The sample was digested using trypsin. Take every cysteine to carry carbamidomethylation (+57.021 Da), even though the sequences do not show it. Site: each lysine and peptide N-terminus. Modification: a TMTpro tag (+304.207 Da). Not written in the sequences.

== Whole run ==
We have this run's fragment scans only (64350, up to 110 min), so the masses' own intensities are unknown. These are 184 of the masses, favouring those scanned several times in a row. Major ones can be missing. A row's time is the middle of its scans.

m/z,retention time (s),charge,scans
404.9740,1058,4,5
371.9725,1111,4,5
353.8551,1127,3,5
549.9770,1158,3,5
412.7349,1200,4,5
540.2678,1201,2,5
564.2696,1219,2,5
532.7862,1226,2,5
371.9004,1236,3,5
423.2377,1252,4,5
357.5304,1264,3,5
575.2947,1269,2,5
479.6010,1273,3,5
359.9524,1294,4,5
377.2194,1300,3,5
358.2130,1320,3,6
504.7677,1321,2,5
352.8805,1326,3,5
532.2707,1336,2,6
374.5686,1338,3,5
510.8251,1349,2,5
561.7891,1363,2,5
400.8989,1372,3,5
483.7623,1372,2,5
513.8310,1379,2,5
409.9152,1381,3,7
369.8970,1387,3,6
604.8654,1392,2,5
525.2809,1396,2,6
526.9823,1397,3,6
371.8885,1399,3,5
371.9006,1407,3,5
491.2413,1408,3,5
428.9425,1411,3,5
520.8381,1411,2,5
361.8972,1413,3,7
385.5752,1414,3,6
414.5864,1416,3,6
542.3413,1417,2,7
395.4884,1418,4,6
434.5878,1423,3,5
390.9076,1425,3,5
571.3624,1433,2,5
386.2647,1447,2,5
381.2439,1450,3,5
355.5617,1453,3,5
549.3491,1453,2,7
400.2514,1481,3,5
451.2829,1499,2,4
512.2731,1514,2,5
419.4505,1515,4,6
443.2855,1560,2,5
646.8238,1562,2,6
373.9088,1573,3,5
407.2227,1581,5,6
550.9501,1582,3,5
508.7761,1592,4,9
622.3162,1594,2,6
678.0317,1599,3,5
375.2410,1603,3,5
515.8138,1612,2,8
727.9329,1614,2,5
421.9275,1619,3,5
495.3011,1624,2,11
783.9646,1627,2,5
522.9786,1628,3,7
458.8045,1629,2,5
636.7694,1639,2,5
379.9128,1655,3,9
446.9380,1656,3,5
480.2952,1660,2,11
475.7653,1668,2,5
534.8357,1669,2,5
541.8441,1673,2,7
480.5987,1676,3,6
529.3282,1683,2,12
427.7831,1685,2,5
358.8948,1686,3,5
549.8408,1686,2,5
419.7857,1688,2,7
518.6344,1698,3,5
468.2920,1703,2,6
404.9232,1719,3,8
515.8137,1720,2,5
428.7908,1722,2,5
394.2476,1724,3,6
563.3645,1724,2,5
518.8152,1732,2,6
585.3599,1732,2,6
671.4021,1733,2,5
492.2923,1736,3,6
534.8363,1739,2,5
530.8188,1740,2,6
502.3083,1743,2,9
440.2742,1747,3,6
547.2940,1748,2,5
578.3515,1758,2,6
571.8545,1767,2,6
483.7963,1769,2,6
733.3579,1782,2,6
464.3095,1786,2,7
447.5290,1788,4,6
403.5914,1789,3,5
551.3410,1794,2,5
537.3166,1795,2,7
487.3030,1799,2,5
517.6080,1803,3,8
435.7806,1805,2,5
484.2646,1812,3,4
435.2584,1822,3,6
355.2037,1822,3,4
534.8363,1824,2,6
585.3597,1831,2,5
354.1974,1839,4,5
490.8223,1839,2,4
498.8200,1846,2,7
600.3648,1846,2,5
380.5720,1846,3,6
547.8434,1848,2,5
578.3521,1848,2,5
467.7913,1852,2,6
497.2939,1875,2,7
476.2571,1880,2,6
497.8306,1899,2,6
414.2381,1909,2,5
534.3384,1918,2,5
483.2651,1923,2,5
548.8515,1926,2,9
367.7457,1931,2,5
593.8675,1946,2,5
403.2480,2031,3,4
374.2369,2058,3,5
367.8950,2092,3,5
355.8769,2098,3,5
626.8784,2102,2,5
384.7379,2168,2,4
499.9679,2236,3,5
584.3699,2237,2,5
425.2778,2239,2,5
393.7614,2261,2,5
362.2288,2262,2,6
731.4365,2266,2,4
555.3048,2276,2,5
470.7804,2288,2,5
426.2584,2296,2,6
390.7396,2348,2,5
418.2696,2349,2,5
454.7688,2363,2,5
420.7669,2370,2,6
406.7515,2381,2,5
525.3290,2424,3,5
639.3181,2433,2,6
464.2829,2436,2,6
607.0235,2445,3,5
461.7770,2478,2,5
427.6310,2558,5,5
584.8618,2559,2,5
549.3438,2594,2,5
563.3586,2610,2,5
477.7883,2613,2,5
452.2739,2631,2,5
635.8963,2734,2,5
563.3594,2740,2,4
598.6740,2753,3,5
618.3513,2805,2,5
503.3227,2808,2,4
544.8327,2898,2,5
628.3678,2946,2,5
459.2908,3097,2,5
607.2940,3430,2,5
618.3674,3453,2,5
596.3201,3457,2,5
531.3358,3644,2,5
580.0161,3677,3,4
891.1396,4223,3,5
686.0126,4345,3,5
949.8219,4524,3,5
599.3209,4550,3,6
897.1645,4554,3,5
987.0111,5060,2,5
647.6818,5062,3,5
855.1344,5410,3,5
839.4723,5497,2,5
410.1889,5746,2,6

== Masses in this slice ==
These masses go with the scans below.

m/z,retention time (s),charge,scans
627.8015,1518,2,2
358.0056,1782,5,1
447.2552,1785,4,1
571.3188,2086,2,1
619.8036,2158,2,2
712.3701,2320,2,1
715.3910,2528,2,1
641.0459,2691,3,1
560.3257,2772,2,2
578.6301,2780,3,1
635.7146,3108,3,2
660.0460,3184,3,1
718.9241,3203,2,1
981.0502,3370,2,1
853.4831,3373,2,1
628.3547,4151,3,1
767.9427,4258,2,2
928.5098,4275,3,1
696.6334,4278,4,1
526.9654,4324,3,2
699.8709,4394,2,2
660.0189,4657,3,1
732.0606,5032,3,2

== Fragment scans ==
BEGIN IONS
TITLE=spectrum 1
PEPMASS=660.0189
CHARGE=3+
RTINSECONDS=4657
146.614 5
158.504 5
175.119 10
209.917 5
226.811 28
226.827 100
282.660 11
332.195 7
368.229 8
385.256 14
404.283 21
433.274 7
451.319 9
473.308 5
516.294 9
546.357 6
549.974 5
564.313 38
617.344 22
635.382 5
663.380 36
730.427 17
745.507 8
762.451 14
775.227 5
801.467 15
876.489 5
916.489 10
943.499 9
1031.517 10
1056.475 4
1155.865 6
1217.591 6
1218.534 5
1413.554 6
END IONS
Assigned peaks: 175.119 (y1), 385.256 (y3), 516.294 (y4), 617.344 (y5), 730.427 (y6), 801.467 (y7), 916.489 (y8), 1031.517 (y9), 404.283 (b1), 564.313 (b2), 663.380 (b3), 762.451 (b4), 876.489 (b5), 368.229 (y3-NH3), 635.382 (a3)
Putative peptide: VCVVNADDALTMPIR [99%]

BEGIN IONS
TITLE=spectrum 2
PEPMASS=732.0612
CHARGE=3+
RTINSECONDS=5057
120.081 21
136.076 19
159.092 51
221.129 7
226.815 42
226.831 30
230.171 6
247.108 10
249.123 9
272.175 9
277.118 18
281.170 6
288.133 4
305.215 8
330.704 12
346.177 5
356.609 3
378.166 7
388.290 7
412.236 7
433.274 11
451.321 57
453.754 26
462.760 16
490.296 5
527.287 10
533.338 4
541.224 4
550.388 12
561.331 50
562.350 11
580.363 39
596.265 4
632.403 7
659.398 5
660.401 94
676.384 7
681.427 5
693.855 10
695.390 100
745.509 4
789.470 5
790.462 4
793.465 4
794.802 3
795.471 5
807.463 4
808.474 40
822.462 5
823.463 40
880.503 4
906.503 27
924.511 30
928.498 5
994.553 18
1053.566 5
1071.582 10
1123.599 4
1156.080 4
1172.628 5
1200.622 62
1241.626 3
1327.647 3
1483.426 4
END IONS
Assigned peaks: 451.321 (y1), 580.363 (y2), 695.390 (y3), 808.474 (y4), 994.553 (y5), 1123.599 (y6), 433.274 (b1), 490.296 (b2), 561.331 (b3), 660.401 (b4), 823.463 (b5), 924.511 (b6), 1071.582 (b7), 1200.622 (b8), 562.350 (y2-H2O), 790.462 (y4-H2O), 906.503 (b6-H2O), 1053.566 (b7-H2O), 533.338 (a3), 632.403 (a4), 795.471 (a5), 1172.628 (a8), 221.129 (internal TF-CO), 249.123 (internal TF), 277.118 (internal FE), 378.166 (internal TFE), 120.081 (imm. F), 136.076 (imm. Y), 159.092 (imm. W), 305.215 (tag ion)
Putative peptide: QGAVYTFEWIDEK [99%]

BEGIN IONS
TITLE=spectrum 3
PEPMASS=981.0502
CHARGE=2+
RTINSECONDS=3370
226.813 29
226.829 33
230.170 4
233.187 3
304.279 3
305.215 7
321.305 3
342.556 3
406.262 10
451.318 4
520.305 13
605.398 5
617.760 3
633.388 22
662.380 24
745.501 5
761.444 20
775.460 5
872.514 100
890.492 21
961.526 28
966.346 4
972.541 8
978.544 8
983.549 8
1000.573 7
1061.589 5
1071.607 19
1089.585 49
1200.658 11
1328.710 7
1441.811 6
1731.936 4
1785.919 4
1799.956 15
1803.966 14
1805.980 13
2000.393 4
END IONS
Assigned peaks: 451.318 (y1), 662.380 (y4), 775.460 (y5), 872.514 (y6), 1000.573 (y7), 1071.607 (y8), 1200.658 (y9), 1328.710 (y10), 1441.811 (y11), 406.262 (b1), 520.305 (b2), 633.388 (b3), 761.444 (b4), 890.492 (b5), 961.526 (b6), 1089.585 (b7), 983.549 (y7-NH3), 605.398 (a3), 1061.589 (a7), 972.541 (parent-NH3^2+), 305.215 (tag ion)
Putative peptide: TNLQEAQPLGN(-17.03)GK [70%]; alternatively anything else [30%]

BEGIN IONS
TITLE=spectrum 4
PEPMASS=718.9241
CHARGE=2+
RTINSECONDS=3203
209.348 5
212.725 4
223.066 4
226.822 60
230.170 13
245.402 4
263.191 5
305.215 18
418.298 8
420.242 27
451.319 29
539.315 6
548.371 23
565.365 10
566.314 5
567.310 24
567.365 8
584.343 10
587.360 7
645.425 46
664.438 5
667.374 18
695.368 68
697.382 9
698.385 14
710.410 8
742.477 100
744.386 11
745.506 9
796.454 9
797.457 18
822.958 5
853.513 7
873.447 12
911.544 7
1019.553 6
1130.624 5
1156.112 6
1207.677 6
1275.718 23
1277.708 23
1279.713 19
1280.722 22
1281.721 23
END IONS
Assigned peaks: 451.319 (y1), 548.371 (y2), 645.425 (y3), 742.477 (y4), 420.242 (b1), 567.310 (b2), 695.368 (b3), 853.513 (y5-NH3), 539.315 (a2), 667.374 (a3), 710.410 (parent-NH3^2+), 305.215 (tag ion)
Putative peptide: DFQPPPK [99%]

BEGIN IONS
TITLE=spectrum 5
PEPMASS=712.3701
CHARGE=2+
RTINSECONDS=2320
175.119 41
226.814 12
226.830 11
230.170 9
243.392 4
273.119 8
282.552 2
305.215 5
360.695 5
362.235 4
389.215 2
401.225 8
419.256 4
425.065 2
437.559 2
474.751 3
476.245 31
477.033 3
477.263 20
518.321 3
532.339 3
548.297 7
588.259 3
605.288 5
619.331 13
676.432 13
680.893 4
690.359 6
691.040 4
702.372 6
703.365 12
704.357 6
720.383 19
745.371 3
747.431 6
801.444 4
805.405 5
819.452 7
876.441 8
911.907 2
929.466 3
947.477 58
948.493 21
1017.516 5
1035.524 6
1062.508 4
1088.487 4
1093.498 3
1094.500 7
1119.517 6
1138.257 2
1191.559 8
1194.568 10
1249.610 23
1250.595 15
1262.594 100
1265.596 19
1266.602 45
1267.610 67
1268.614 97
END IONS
Assigned peaks: 175.119 (y1), 389.215 (y3), 476.245 (y4), 605.288 (y5), 704.357 (y6), 805.405 (y7), 876.441 (y8), 947.477 (y9), 1062.508 (y10), 362.235 (b1), 477.263 (b2), 548.297 (b3), 619.331 (b4), 720.383 (b5), 819.452 (b6), 948.493 (b7), 1035.524 (b8), 1249.610 (b10), 273.119 (y2-NH3), 588.259 (y5-NH3), 929.466 (y9-H2O), 702.372 (b5-H2O), 801.444 (b6-H2O), 1017.516 (b8-H2O), 703.365 (parent-H2O^2+), 305.215 (tag ion)
Putative peptide: GDAATVESVDR [99%]

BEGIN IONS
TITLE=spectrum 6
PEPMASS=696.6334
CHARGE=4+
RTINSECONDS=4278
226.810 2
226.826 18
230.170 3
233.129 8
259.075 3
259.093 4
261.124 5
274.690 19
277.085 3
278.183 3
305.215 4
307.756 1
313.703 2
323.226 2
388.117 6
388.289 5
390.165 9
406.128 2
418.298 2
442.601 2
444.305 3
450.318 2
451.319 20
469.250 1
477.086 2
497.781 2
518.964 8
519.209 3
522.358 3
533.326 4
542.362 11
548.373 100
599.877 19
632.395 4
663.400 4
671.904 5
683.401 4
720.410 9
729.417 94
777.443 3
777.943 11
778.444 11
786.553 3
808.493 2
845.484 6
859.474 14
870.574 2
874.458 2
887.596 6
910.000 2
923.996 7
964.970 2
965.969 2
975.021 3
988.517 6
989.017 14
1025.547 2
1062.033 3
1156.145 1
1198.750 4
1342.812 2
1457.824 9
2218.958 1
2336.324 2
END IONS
Assigned peaks: 451.319 (y1), 548.373 (y2), 274.690 (y2^2+), 808.493 (y4), 786.553 (b4), 887.596 (b5), 444.305 (b5^2+), 542.362 (b7^2+), 1198.750 (b8), 599.877 (b8^2+), 1342.812 (b10), 671.904 (b10^2+), 1457.824 (b11), 729.417 (b11^2+), 777.943 (b12^2+), 859.474 (b13^2+), 923.996 (b14^2+), 988.517 (b15^2+), 1062.033 (b16^2+), 870.574 (b5-NH3), 720.410 (b11-H2O^2+), 233.129 (internal PY-CO), 259.075 (internal EM(+15.99)-H2O), 259.093 (internal EE), 261.124 (internal PY), 277.085 (internal EM(+15.99)), 388.117 (internal EEM(+15.99)-H2O), 390.165 (internal PYE), 406.128 (internal EEM(+15.99)), 519.209 (internal PYEE), 305.215 (tag ion), 778.444 (b12^2+ M+1), 989.017 (b15^2+ M+1)
Putative peptide: RLVITPVDGSDPYEEM(+15.99)IPK [99%]

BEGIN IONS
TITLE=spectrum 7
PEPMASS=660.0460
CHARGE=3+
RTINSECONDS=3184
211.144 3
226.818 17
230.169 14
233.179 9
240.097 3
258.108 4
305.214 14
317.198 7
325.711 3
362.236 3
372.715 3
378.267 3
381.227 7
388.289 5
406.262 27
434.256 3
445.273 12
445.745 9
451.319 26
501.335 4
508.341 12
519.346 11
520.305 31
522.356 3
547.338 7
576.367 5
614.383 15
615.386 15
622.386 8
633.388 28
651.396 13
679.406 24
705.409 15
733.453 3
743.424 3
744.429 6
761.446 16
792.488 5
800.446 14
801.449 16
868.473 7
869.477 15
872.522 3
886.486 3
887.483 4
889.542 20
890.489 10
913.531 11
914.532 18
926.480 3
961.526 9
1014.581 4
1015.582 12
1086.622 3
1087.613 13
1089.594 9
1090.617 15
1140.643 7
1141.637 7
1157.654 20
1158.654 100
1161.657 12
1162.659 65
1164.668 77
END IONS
Assigned peaks: 451.319 (y1), 508.341 (y2), 622.386 (y3), 679.406 (y4), 792.488 (y5), 889.542 (y6), 445.273 (y6^2+), 406.262 (b1), 520.305 (b2), 633.388 (b3), 761.446 (b4), 890.489 (b5), 961.526 (b6), 1089.594 (b7), 872.522 (y6-NH3), 378.267 (a1), 733.453 (a4), 305.214 (tag ion)
Putative peptide: TNLQEAQPLGNGK [99%]

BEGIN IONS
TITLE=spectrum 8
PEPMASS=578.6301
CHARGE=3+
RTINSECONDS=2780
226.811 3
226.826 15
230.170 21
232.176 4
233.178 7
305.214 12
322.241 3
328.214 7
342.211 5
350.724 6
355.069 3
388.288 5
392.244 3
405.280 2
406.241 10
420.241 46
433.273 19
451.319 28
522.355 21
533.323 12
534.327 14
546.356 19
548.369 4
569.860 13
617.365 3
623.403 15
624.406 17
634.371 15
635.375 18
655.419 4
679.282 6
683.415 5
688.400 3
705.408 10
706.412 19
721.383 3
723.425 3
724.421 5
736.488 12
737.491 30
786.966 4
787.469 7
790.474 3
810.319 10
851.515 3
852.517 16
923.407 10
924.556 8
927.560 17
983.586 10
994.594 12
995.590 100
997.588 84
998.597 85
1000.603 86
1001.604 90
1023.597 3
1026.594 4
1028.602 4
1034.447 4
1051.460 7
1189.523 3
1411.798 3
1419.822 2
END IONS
Assigned peaks: 679.282 (y5), 810.319 (y6), 923.407 (y7), 1051.460 (y8), 433.273 (b1), 546.356 (b2), 683.415 (b3), 342.211 (b3^2+), 406.241 (b4^2+), 924.556 (b5), 1034.447 (y8-NH3), 405.280 (a1), 655.419 (a3), 305.214 (tag ion)
Putative peptide: QIHQLMENCTR [90%]

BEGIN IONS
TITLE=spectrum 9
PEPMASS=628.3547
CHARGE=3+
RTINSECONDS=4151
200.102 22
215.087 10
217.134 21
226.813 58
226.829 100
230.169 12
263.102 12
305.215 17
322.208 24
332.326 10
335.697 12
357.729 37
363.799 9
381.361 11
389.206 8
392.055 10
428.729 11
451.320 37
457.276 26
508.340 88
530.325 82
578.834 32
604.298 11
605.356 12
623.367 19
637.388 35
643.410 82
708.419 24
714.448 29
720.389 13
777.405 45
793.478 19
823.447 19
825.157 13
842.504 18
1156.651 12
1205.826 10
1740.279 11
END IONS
Assigned peaks: 451.320 (y1), 508.340 (y2), 637.388 (y3), 708.419 (y4), 823.447 (y5), 530.325 (b3), 643.410 (b4), 714.448 (b5), 842.504 (b6), 200.102 (internal AQ), 263.102 (internal FD), 305.215 (tag ion)
Putative peptide: GPAIAQAFDAEGK [99%]

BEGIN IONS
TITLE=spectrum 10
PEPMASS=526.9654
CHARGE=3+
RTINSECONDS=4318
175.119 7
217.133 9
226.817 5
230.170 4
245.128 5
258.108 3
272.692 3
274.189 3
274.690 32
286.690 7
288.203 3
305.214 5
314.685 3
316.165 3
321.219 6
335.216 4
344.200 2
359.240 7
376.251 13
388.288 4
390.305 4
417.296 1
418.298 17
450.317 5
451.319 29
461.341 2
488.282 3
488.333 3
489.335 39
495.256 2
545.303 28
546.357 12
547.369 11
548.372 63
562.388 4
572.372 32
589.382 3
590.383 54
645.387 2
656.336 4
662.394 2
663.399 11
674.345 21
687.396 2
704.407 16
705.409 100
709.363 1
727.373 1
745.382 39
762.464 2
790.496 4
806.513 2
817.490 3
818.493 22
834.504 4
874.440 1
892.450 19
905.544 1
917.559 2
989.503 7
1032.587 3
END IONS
Assigned peaks: 175.119 (y1), 288.203 (y2), 359.240 (y3), 488.282 (y4), 545.303 (y5), 674.345 (y6), 745.382 (y7), 892.450 (y8), 989.503 (y9), 495.256 (y9^2+), 418.298 (b1), 489.335 (b2), 590.383 (b3), 834.504 (b5), 905.544 (b6), 656.336 (y6-H2O), 727.373 (y7-H2O), 874.440 (y8-H2O), 572.372 (b3-H2O), 390.305 (a1), 461.341 (a2), 562.388 (a3), 806.513 (a5), 217.133 (internal PF-CO), 245.128 (internal PF), 258.108 (internal AEG), 316.165 (internal PFA), 305.214 (tag ion)
Putative peptide: LATPFAEGEALR [98%]

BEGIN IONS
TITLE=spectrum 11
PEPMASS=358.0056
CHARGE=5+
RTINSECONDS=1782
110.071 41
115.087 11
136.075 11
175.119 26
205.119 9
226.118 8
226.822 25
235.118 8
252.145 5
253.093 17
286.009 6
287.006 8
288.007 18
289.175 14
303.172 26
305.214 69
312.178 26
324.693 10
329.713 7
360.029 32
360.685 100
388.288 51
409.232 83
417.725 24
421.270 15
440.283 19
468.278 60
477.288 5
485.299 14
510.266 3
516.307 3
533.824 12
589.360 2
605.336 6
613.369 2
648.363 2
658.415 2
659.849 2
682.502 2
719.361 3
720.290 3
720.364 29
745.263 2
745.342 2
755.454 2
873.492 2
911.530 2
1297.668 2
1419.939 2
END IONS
Assigned peaks: 175.119 (y1), 312.178 (y2), 409.232 (y3), 205.119 (y3^2+), 421.270 (y4^2+), 485.299 (y5^2+), 533.824 (y6^2+), 468.278 (b1), 605.336 (b2), 303.172 (b2^2+), 720.364 (b3), 360.685 (b3^2+), 440.283 (a1), 226.118 (internal PQ), 235.118 (internal PH), 253.093 (internal HD), 110.071 (imm. H), 136.075 (imm. Y), 305.214 (tag ion)
Putative peptide: YHDPQKPHR [99%]

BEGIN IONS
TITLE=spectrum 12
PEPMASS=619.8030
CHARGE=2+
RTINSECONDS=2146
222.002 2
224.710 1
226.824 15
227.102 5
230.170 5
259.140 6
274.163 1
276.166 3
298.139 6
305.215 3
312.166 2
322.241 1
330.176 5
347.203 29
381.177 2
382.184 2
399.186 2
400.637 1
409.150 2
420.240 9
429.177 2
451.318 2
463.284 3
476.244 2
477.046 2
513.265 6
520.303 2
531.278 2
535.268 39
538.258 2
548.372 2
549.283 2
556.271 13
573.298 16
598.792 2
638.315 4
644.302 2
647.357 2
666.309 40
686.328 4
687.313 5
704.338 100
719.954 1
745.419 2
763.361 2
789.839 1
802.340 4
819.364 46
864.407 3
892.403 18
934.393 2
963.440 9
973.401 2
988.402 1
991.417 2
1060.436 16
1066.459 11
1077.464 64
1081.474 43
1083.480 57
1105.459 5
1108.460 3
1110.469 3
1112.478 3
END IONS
Assigned peaks: 276.166 (y2), 347.203 (y3), 476.244 (y4), 573.298 (y5), 704.338 (y6), 819.364 (y7), 420.240 (b1), 535.268 (b2), 666.309 (b3), 763.361 (b4), 892.403 (b5), 963.440 (b6), 259.140 (y2-NH3), 330.176 (y3-NH3), 556.271 (y5-NH3), 686.328 (y6-H2O), 687.313 (y6-NH3), 802.340 (y7-NH3), 638.315 (a3), 864.407 (a5), 227.102 (internal PE), 298.139 (internal PEA), 399.186 (internal PEAT), 429.177 (internal MPEA), 305.215 (tag ion)
Putative peptide: DDMPEATR [99%]

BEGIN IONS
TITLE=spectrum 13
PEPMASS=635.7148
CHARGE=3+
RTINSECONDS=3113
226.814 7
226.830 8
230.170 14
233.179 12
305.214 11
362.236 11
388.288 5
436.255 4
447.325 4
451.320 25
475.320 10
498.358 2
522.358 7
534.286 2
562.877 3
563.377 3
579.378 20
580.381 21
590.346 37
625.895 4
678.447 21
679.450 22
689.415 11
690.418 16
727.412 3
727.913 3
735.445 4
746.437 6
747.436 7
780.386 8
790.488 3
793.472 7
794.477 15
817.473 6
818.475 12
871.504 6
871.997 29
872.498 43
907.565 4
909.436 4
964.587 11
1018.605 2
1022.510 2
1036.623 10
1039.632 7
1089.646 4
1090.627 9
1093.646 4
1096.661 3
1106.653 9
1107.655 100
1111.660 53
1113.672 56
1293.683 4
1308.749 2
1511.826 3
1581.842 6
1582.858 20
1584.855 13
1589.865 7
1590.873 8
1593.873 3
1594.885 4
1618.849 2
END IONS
Assigned peaks: 451.320 (y1), 563.377 (y4^2+), 735.445 (y7^2+), 436.255 (b1), 780.386 (b4), 909.436 (b5), 1022.510 (b6), 727.913 (b7^2+), 305.214 (tag ion)
Putative peptide: MTQDELKK [90%]
Probable co-eluting peptide: GIDVGAK (2+), giving 475.320 (b2), 522.358 (y2), 579.378 (y3), 590.346 (b3), 678.447 (y4), 689.415 (b4), 746.437 (b5), 793.472 (y5), 817.473 (b6)

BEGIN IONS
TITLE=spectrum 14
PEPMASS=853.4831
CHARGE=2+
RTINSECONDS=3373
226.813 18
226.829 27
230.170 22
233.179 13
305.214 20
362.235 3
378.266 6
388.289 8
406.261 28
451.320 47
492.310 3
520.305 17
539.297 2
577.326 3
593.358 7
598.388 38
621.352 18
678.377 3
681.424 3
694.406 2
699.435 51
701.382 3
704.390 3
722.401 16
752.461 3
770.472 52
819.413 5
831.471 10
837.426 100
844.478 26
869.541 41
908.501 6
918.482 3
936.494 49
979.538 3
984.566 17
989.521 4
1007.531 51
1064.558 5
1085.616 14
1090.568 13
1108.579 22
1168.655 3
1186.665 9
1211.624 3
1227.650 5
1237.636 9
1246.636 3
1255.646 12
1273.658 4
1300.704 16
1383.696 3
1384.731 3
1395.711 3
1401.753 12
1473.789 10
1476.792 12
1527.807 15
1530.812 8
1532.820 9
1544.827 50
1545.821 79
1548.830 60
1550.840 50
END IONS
Assigned peaks: 451.320 (y1), 598.388 (y2), 699.435 (y3), 770.472 (y4), 869.541 (y5), 984.566 (y6), 1085.616 (y7), 1186.665 (y8), 1300.704 (y9), 406.261 (b1), 520.305 (b2), 621.352 (b3), 722.401 (b4), 837.426 (b5), 936.494 (b6), 1007.531 (b7), 1108.579 (b8), 1255.646 (b9), 681.424 (y3-H2O), 752.461 (y4-H2O), 1168.655 (y8-H2O), 704.390 (b4-H2O), 819.413 (b5-H2O), 918.482 (b6-H2O), 989.521 (b7-H2O), 1090.568 (b8-H2O), 1237.636 (b9-H2O), 378.266 (a1), 492.310 (a2), 593.358 (a3), 694.406 (a4), 908.501 (a6), 979.538 (a7), 1227.650 (a9), 844.478 (parent-H2O^2+), 305.214 (tag ion)
Putative peptide: TNTTDVATFK [99%]

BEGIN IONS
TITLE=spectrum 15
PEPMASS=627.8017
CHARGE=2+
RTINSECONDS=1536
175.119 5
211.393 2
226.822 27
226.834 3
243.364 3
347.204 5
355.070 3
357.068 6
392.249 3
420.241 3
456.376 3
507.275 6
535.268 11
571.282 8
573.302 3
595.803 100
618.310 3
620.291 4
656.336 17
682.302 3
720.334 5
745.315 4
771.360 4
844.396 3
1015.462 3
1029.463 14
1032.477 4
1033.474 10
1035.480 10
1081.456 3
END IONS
Compared with scan 12, this peptide measures about 16.00 Da heavier. Recurring here: scan 12's b1, b2, y3 and y5. Moved by the same mass: scan 12's b3 to 682.302, y6 to 720.334.
Assigned peaks: 175.119 (y1), 347.204 (y3), 573.302 (y5), 720.334 (y6), 420.241 (b1), 535.268 (b2), 682.302 (b3), 656.336 (y6-CH4SO), 771.360 (y7-CH4SO), 618.310 (b3-CH4SO), 844.396 (b5-CH4SO), 392.249 (a1), 507.275 (a2), 595.803 (parent-CH4SO^2+)
Putative peptide: DDM(+15.99)PEATR [99%]

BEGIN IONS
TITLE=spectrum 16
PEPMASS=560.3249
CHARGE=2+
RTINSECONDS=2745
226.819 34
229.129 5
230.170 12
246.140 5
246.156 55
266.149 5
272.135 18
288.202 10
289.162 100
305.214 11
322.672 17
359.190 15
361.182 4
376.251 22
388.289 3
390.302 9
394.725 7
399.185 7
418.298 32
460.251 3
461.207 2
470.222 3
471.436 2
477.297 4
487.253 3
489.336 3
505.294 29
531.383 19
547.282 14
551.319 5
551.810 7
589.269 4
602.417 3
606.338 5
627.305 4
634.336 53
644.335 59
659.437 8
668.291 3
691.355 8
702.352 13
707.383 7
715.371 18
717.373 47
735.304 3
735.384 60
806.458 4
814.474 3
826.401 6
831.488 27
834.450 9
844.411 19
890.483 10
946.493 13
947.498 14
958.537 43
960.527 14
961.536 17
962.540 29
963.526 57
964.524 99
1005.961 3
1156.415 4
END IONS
Assigned peaks: 289.162 (y2), 461.207 (y4), 589.269 (y5), 702.352 (y6), 418.298 (b1), 531.383 (b2), 659.437 (b3), 831.488 (b5), 272.135 (y2-NH3), 390.302 (a1), 551.319 (parent-H2O^2+), 551.810 (parent-NH3^2+), 305.214 (tag ion)
Putative peptide: LLQGDNR [35%]; alternatively anything else [65%]

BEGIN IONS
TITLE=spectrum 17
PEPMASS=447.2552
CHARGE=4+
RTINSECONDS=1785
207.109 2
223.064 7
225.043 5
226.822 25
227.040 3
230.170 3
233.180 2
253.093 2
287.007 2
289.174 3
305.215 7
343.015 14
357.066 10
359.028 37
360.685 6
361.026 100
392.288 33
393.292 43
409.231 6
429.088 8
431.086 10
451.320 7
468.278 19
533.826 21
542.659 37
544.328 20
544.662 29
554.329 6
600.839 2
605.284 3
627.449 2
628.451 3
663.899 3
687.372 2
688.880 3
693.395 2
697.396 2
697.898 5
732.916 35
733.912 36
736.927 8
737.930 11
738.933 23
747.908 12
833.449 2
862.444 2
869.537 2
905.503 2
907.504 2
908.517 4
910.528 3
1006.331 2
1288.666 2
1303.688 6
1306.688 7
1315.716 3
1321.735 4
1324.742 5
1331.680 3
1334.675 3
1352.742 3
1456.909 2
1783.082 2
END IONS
Same neutral mass as scan 11, at another charge and at about the same time. Shared peaks include scan 11's b1, b3^2+, y3 and y6^2+.
Assigned peaks: 409.231 (y3), 533.826 (y6^2+), 468.278 (b1), 360.685 (b3^2+), 305.215 (tag ion)
Putative peptide: YHDPQKPHR [90%]

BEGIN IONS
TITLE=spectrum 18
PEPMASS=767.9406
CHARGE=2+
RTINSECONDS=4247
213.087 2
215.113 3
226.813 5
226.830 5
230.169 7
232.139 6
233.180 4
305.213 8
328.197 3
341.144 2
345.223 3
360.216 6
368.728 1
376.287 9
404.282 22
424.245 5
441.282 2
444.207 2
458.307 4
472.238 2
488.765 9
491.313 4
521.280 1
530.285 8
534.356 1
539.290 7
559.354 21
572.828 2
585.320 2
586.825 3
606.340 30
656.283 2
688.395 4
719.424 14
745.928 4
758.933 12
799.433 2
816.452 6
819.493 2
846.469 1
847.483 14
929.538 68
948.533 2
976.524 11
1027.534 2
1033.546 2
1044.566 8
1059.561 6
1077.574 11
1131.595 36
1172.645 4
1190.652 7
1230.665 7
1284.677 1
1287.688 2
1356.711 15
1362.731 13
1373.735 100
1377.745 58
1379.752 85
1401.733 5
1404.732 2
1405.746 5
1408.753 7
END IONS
Assigned peaks: 232.139 (y2), 345.223 (y3), 458.307 (y4), 559.354 (y5), 688.395 (y6), 816.452 (y7), 929.538 (y8), 1044.566 (y9), 1131.595 (y10), 404.282 (b1), 491.313 (b2), 606.340 (b3), 719.424 (b4), 847.483 (b5), 976.524 (b6), 1077.574 (b7), 1190.652 (b8), 215.113 (y2-NH3), 328.197 (y3-NH3), 441.282 (y4-NH3), 799.433 (y7-NH3), 1027.534 (y9-NH3), 1059.561 (b7-H2O), 1172.645 (b8-H2O), 376.287 (a1), 948.533 (a6), 758.933 (parent-H2O^2+), 444.207 (internal SDLQ), 472.238 (internal LQET), 305.213 (tag ion)
Putative peptide: VSDLQETLIGR [99%]

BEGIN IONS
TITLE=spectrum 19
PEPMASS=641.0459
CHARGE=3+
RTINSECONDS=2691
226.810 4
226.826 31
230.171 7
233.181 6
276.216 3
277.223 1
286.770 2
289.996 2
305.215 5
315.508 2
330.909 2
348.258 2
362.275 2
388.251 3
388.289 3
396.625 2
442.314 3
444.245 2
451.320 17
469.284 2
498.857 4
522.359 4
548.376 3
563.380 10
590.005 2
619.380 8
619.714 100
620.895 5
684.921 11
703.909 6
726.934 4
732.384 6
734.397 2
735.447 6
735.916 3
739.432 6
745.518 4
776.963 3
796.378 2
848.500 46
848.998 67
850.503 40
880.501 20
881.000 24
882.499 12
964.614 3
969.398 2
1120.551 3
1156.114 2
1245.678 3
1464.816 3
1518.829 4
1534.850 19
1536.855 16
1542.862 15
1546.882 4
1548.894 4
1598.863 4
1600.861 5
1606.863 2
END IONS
Relative to scan 13, the neutral mass is about 15.99 Da heavier. Recurring here: that scan's y1, y4^2+ and y7^2+. Moved by the same mass, divided by the ion's charge: scan 13's b4 to 796.378, b7^2+ to 735.916.
Assigned peaks: 451.320 (y1), 442.314 (y2^2+), 498.857 (y3^2+), 563.380 (y4^2+), 620.895 (y5^2+), 684.921 (y6^2+), 735.447 (y7^2+), 796.378 (b4), 735.916 (b7^2+), 726.934 (y7-NH3^2+), 732.384 (b4-CH4SO), 619.714 (parent-CH4SO^3+), 305.215 (tag ion)
Putative peptide: M(+15.99)TQDELKK [90%]

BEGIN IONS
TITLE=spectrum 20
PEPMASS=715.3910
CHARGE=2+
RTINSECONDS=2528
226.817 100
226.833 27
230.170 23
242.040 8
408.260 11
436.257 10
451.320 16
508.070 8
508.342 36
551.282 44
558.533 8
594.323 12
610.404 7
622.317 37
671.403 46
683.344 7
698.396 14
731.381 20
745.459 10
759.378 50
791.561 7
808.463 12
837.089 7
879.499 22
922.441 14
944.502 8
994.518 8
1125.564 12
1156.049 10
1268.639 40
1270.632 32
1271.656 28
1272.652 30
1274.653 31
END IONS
Assigned peaks: 451.320 (y1), 508.342 (y2), 671.403 (y3), 808.463 (y4), 879.499 (y5), 994.518 (y6), 436.257 (b1), 551.282 (b2), 622.317 (b3), 759.378 (b4), 922.441 (b5), 408.260 (a1), 594.323 (a3), 731.381 (a4)
Putative peptide: MDAHYGK [99%]

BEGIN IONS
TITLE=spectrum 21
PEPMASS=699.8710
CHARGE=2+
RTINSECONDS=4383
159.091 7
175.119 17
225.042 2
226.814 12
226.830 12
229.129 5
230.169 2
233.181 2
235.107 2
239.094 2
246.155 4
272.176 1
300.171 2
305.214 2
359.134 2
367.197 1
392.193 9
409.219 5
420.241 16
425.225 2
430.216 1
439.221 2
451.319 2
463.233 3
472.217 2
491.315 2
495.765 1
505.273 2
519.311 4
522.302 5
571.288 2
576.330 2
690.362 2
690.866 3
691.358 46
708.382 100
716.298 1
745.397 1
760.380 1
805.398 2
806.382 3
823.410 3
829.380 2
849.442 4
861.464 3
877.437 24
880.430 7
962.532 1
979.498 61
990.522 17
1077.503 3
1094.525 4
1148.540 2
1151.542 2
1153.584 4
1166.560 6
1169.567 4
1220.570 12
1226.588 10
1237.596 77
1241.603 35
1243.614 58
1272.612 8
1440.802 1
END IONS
Assigned peaks: 175.119 (y1), 246.155 (y2), 409.219 (y3), 522.302 (y4), 708.382 (y5), 823.410 (y6), 880.430 (y7), 979.498 (y8), 420.241 (b1), 519.311 (b2), 576.330 (b3), 691.358 (b4), 877.437 (b5), 990.522 (b6), 1153.584 (b7), 229.129 (y2-NH3), 392.193 (y3-NH3), 505.273 (y4-NH3), 805.398 (y6-H2O), 806.382 (y6-NH3), 491.315 (a2), 849.442 (a5), 962.532 (a6), 690.866 (parent-H2O^2+), 235.107 (internal YA), 272.176 (internal WL-CO), 300.171 (internal WL), 359.134 (internal GDW), 463.233 (internal WLY), 472.217 (internal GDWL), 159.091 (imm. W), 305.214 (tag ion)
Putative peptide: DVGDWLYAR [99%]

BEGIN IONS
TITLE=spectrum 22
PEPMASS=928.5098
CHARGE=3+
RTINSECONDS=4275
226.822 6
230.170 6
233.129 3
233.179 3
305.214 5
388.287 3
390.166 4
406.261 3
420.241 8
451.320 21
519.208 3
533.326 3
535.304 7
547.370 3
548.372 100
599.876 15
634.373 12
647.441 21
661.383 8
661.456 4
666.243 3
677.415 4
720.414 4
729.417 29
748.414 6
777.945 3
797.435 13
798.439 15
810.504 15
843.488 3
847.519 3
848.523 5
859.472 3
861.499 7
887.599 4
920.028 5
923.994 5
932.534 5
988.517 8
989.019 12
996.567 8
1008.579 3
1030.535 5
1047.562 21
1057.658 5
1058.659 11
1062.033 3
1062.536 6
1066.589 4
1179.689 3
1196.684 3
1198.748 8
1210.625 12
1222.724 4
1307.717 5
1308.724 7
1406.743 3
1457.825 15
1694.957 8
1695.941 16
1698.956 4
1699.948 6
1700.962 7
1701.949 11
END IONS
The same neutral mass as scan 6, in a different charge state and at about the same time. The peaks in common include scan 6's b11^2+, b12^2+, b13^2+, b14^2+, b15^2+, b16^2+, y1 and y2.
Assigned peaks: 451.320 (y1), 548.372 (y2), 661.456 (y3), 887.599 (b5), 1198.748 (b8), 599.876 (b8^2+), 1457.825 (b11), 729.417 (b11^2+), 777.945 (b12^2+), 859.472 (b13^2+), 923.994 (b14^2+), 988.517 (b15^2+), 1062.033 (b16^2+), 720.414 (b11-H2O^2+), 390.166 (internal PYE), 519.208 (internal PYEE), 666.243 (internal PYEEM(+15.99)), 305.214 (tag ion), 989.019 (b15^2+ M+1), 1062.536 (b16^2+ M+1)
Putative peptide: RLVITPVDGSDPYEEM(+15.99)IPK [99%]
Probable co-eluting peptide: TEVYPIGIEPK (2+), giving 535.304 (b2), 634.373 (b3), 677.415 (y3), 797.435 (b4), 847.519 (y5), 1057.658 (y7)

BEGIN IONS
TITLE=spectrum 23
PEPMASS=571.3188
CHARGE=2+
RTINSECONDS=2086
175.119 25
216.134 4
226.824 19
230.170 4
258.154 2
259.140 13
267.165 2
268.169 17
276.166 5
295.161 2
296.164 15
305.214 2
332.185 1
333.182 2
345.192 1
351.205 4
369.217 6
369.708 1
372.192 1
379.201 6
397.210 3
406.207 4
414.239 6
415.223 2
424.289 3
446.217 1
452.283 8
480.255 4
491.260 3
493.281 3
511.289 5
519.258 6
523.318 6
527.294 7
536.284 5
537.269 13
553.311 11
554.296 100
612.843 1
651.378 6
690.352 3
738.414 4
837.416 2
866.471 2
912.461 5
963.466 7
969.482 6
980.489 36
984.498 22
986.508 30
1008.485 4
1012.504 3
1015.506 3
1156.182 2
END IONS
Assigned peaks: 175.119 (y1), 276.166 (y2), 491.260 (y4), 690.352 (y6), 452.283 (b1), 523.318 (b2), 651.378 (b3), 738.414 (b4), 866.471 (b5), 258.154 (y2-H2O), 259.140 (y2-NH3), 424.289 (a1), 305.214 (tag ion)
Putative peptide: FAQSQTR [99%]

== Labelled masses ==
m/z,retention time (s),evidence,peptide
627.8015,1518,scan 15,DDM(+15.99)PEATR
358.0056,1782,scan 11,YHDPQKPHR
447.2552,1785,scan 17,YHDPQKPHR
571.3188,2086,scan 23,FAQSQTR
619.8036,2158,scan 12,DDMPEATR
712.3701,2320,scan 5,GDAATVESVDR
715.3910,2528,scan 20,MDAHYGK
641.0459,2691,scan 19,M(+15.99)TQDELKK
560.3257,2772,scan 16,LLQGDNR (only a guess)
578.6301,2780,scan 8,QIHQLMENCTR
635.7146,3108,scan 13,MTQDELKK
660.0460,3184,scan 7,TNLQEAQPLGNGK
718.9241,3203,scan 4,DFQPPPK
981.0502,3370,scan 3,TNLQEAQPLGN(-17.03)GK (uncertain)
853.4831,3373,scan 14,TNTTDVATFK
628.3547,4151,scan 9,GPAIAQAFDAEGK
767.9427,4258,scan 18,VSDLQETLIGR
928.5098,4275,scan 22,RLVITPVDGSDPYEEM(+15.99)IPK
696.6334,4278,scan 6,RLVITPVDGSDPYEEM(+15.99)IPK
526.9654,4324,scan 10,LATPFAEGEALR
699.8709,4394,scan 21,DVGDWLYAR
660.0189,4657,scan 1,VCVVNADDALTMPIR
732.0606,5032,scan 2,QGAVYTFEWIDEK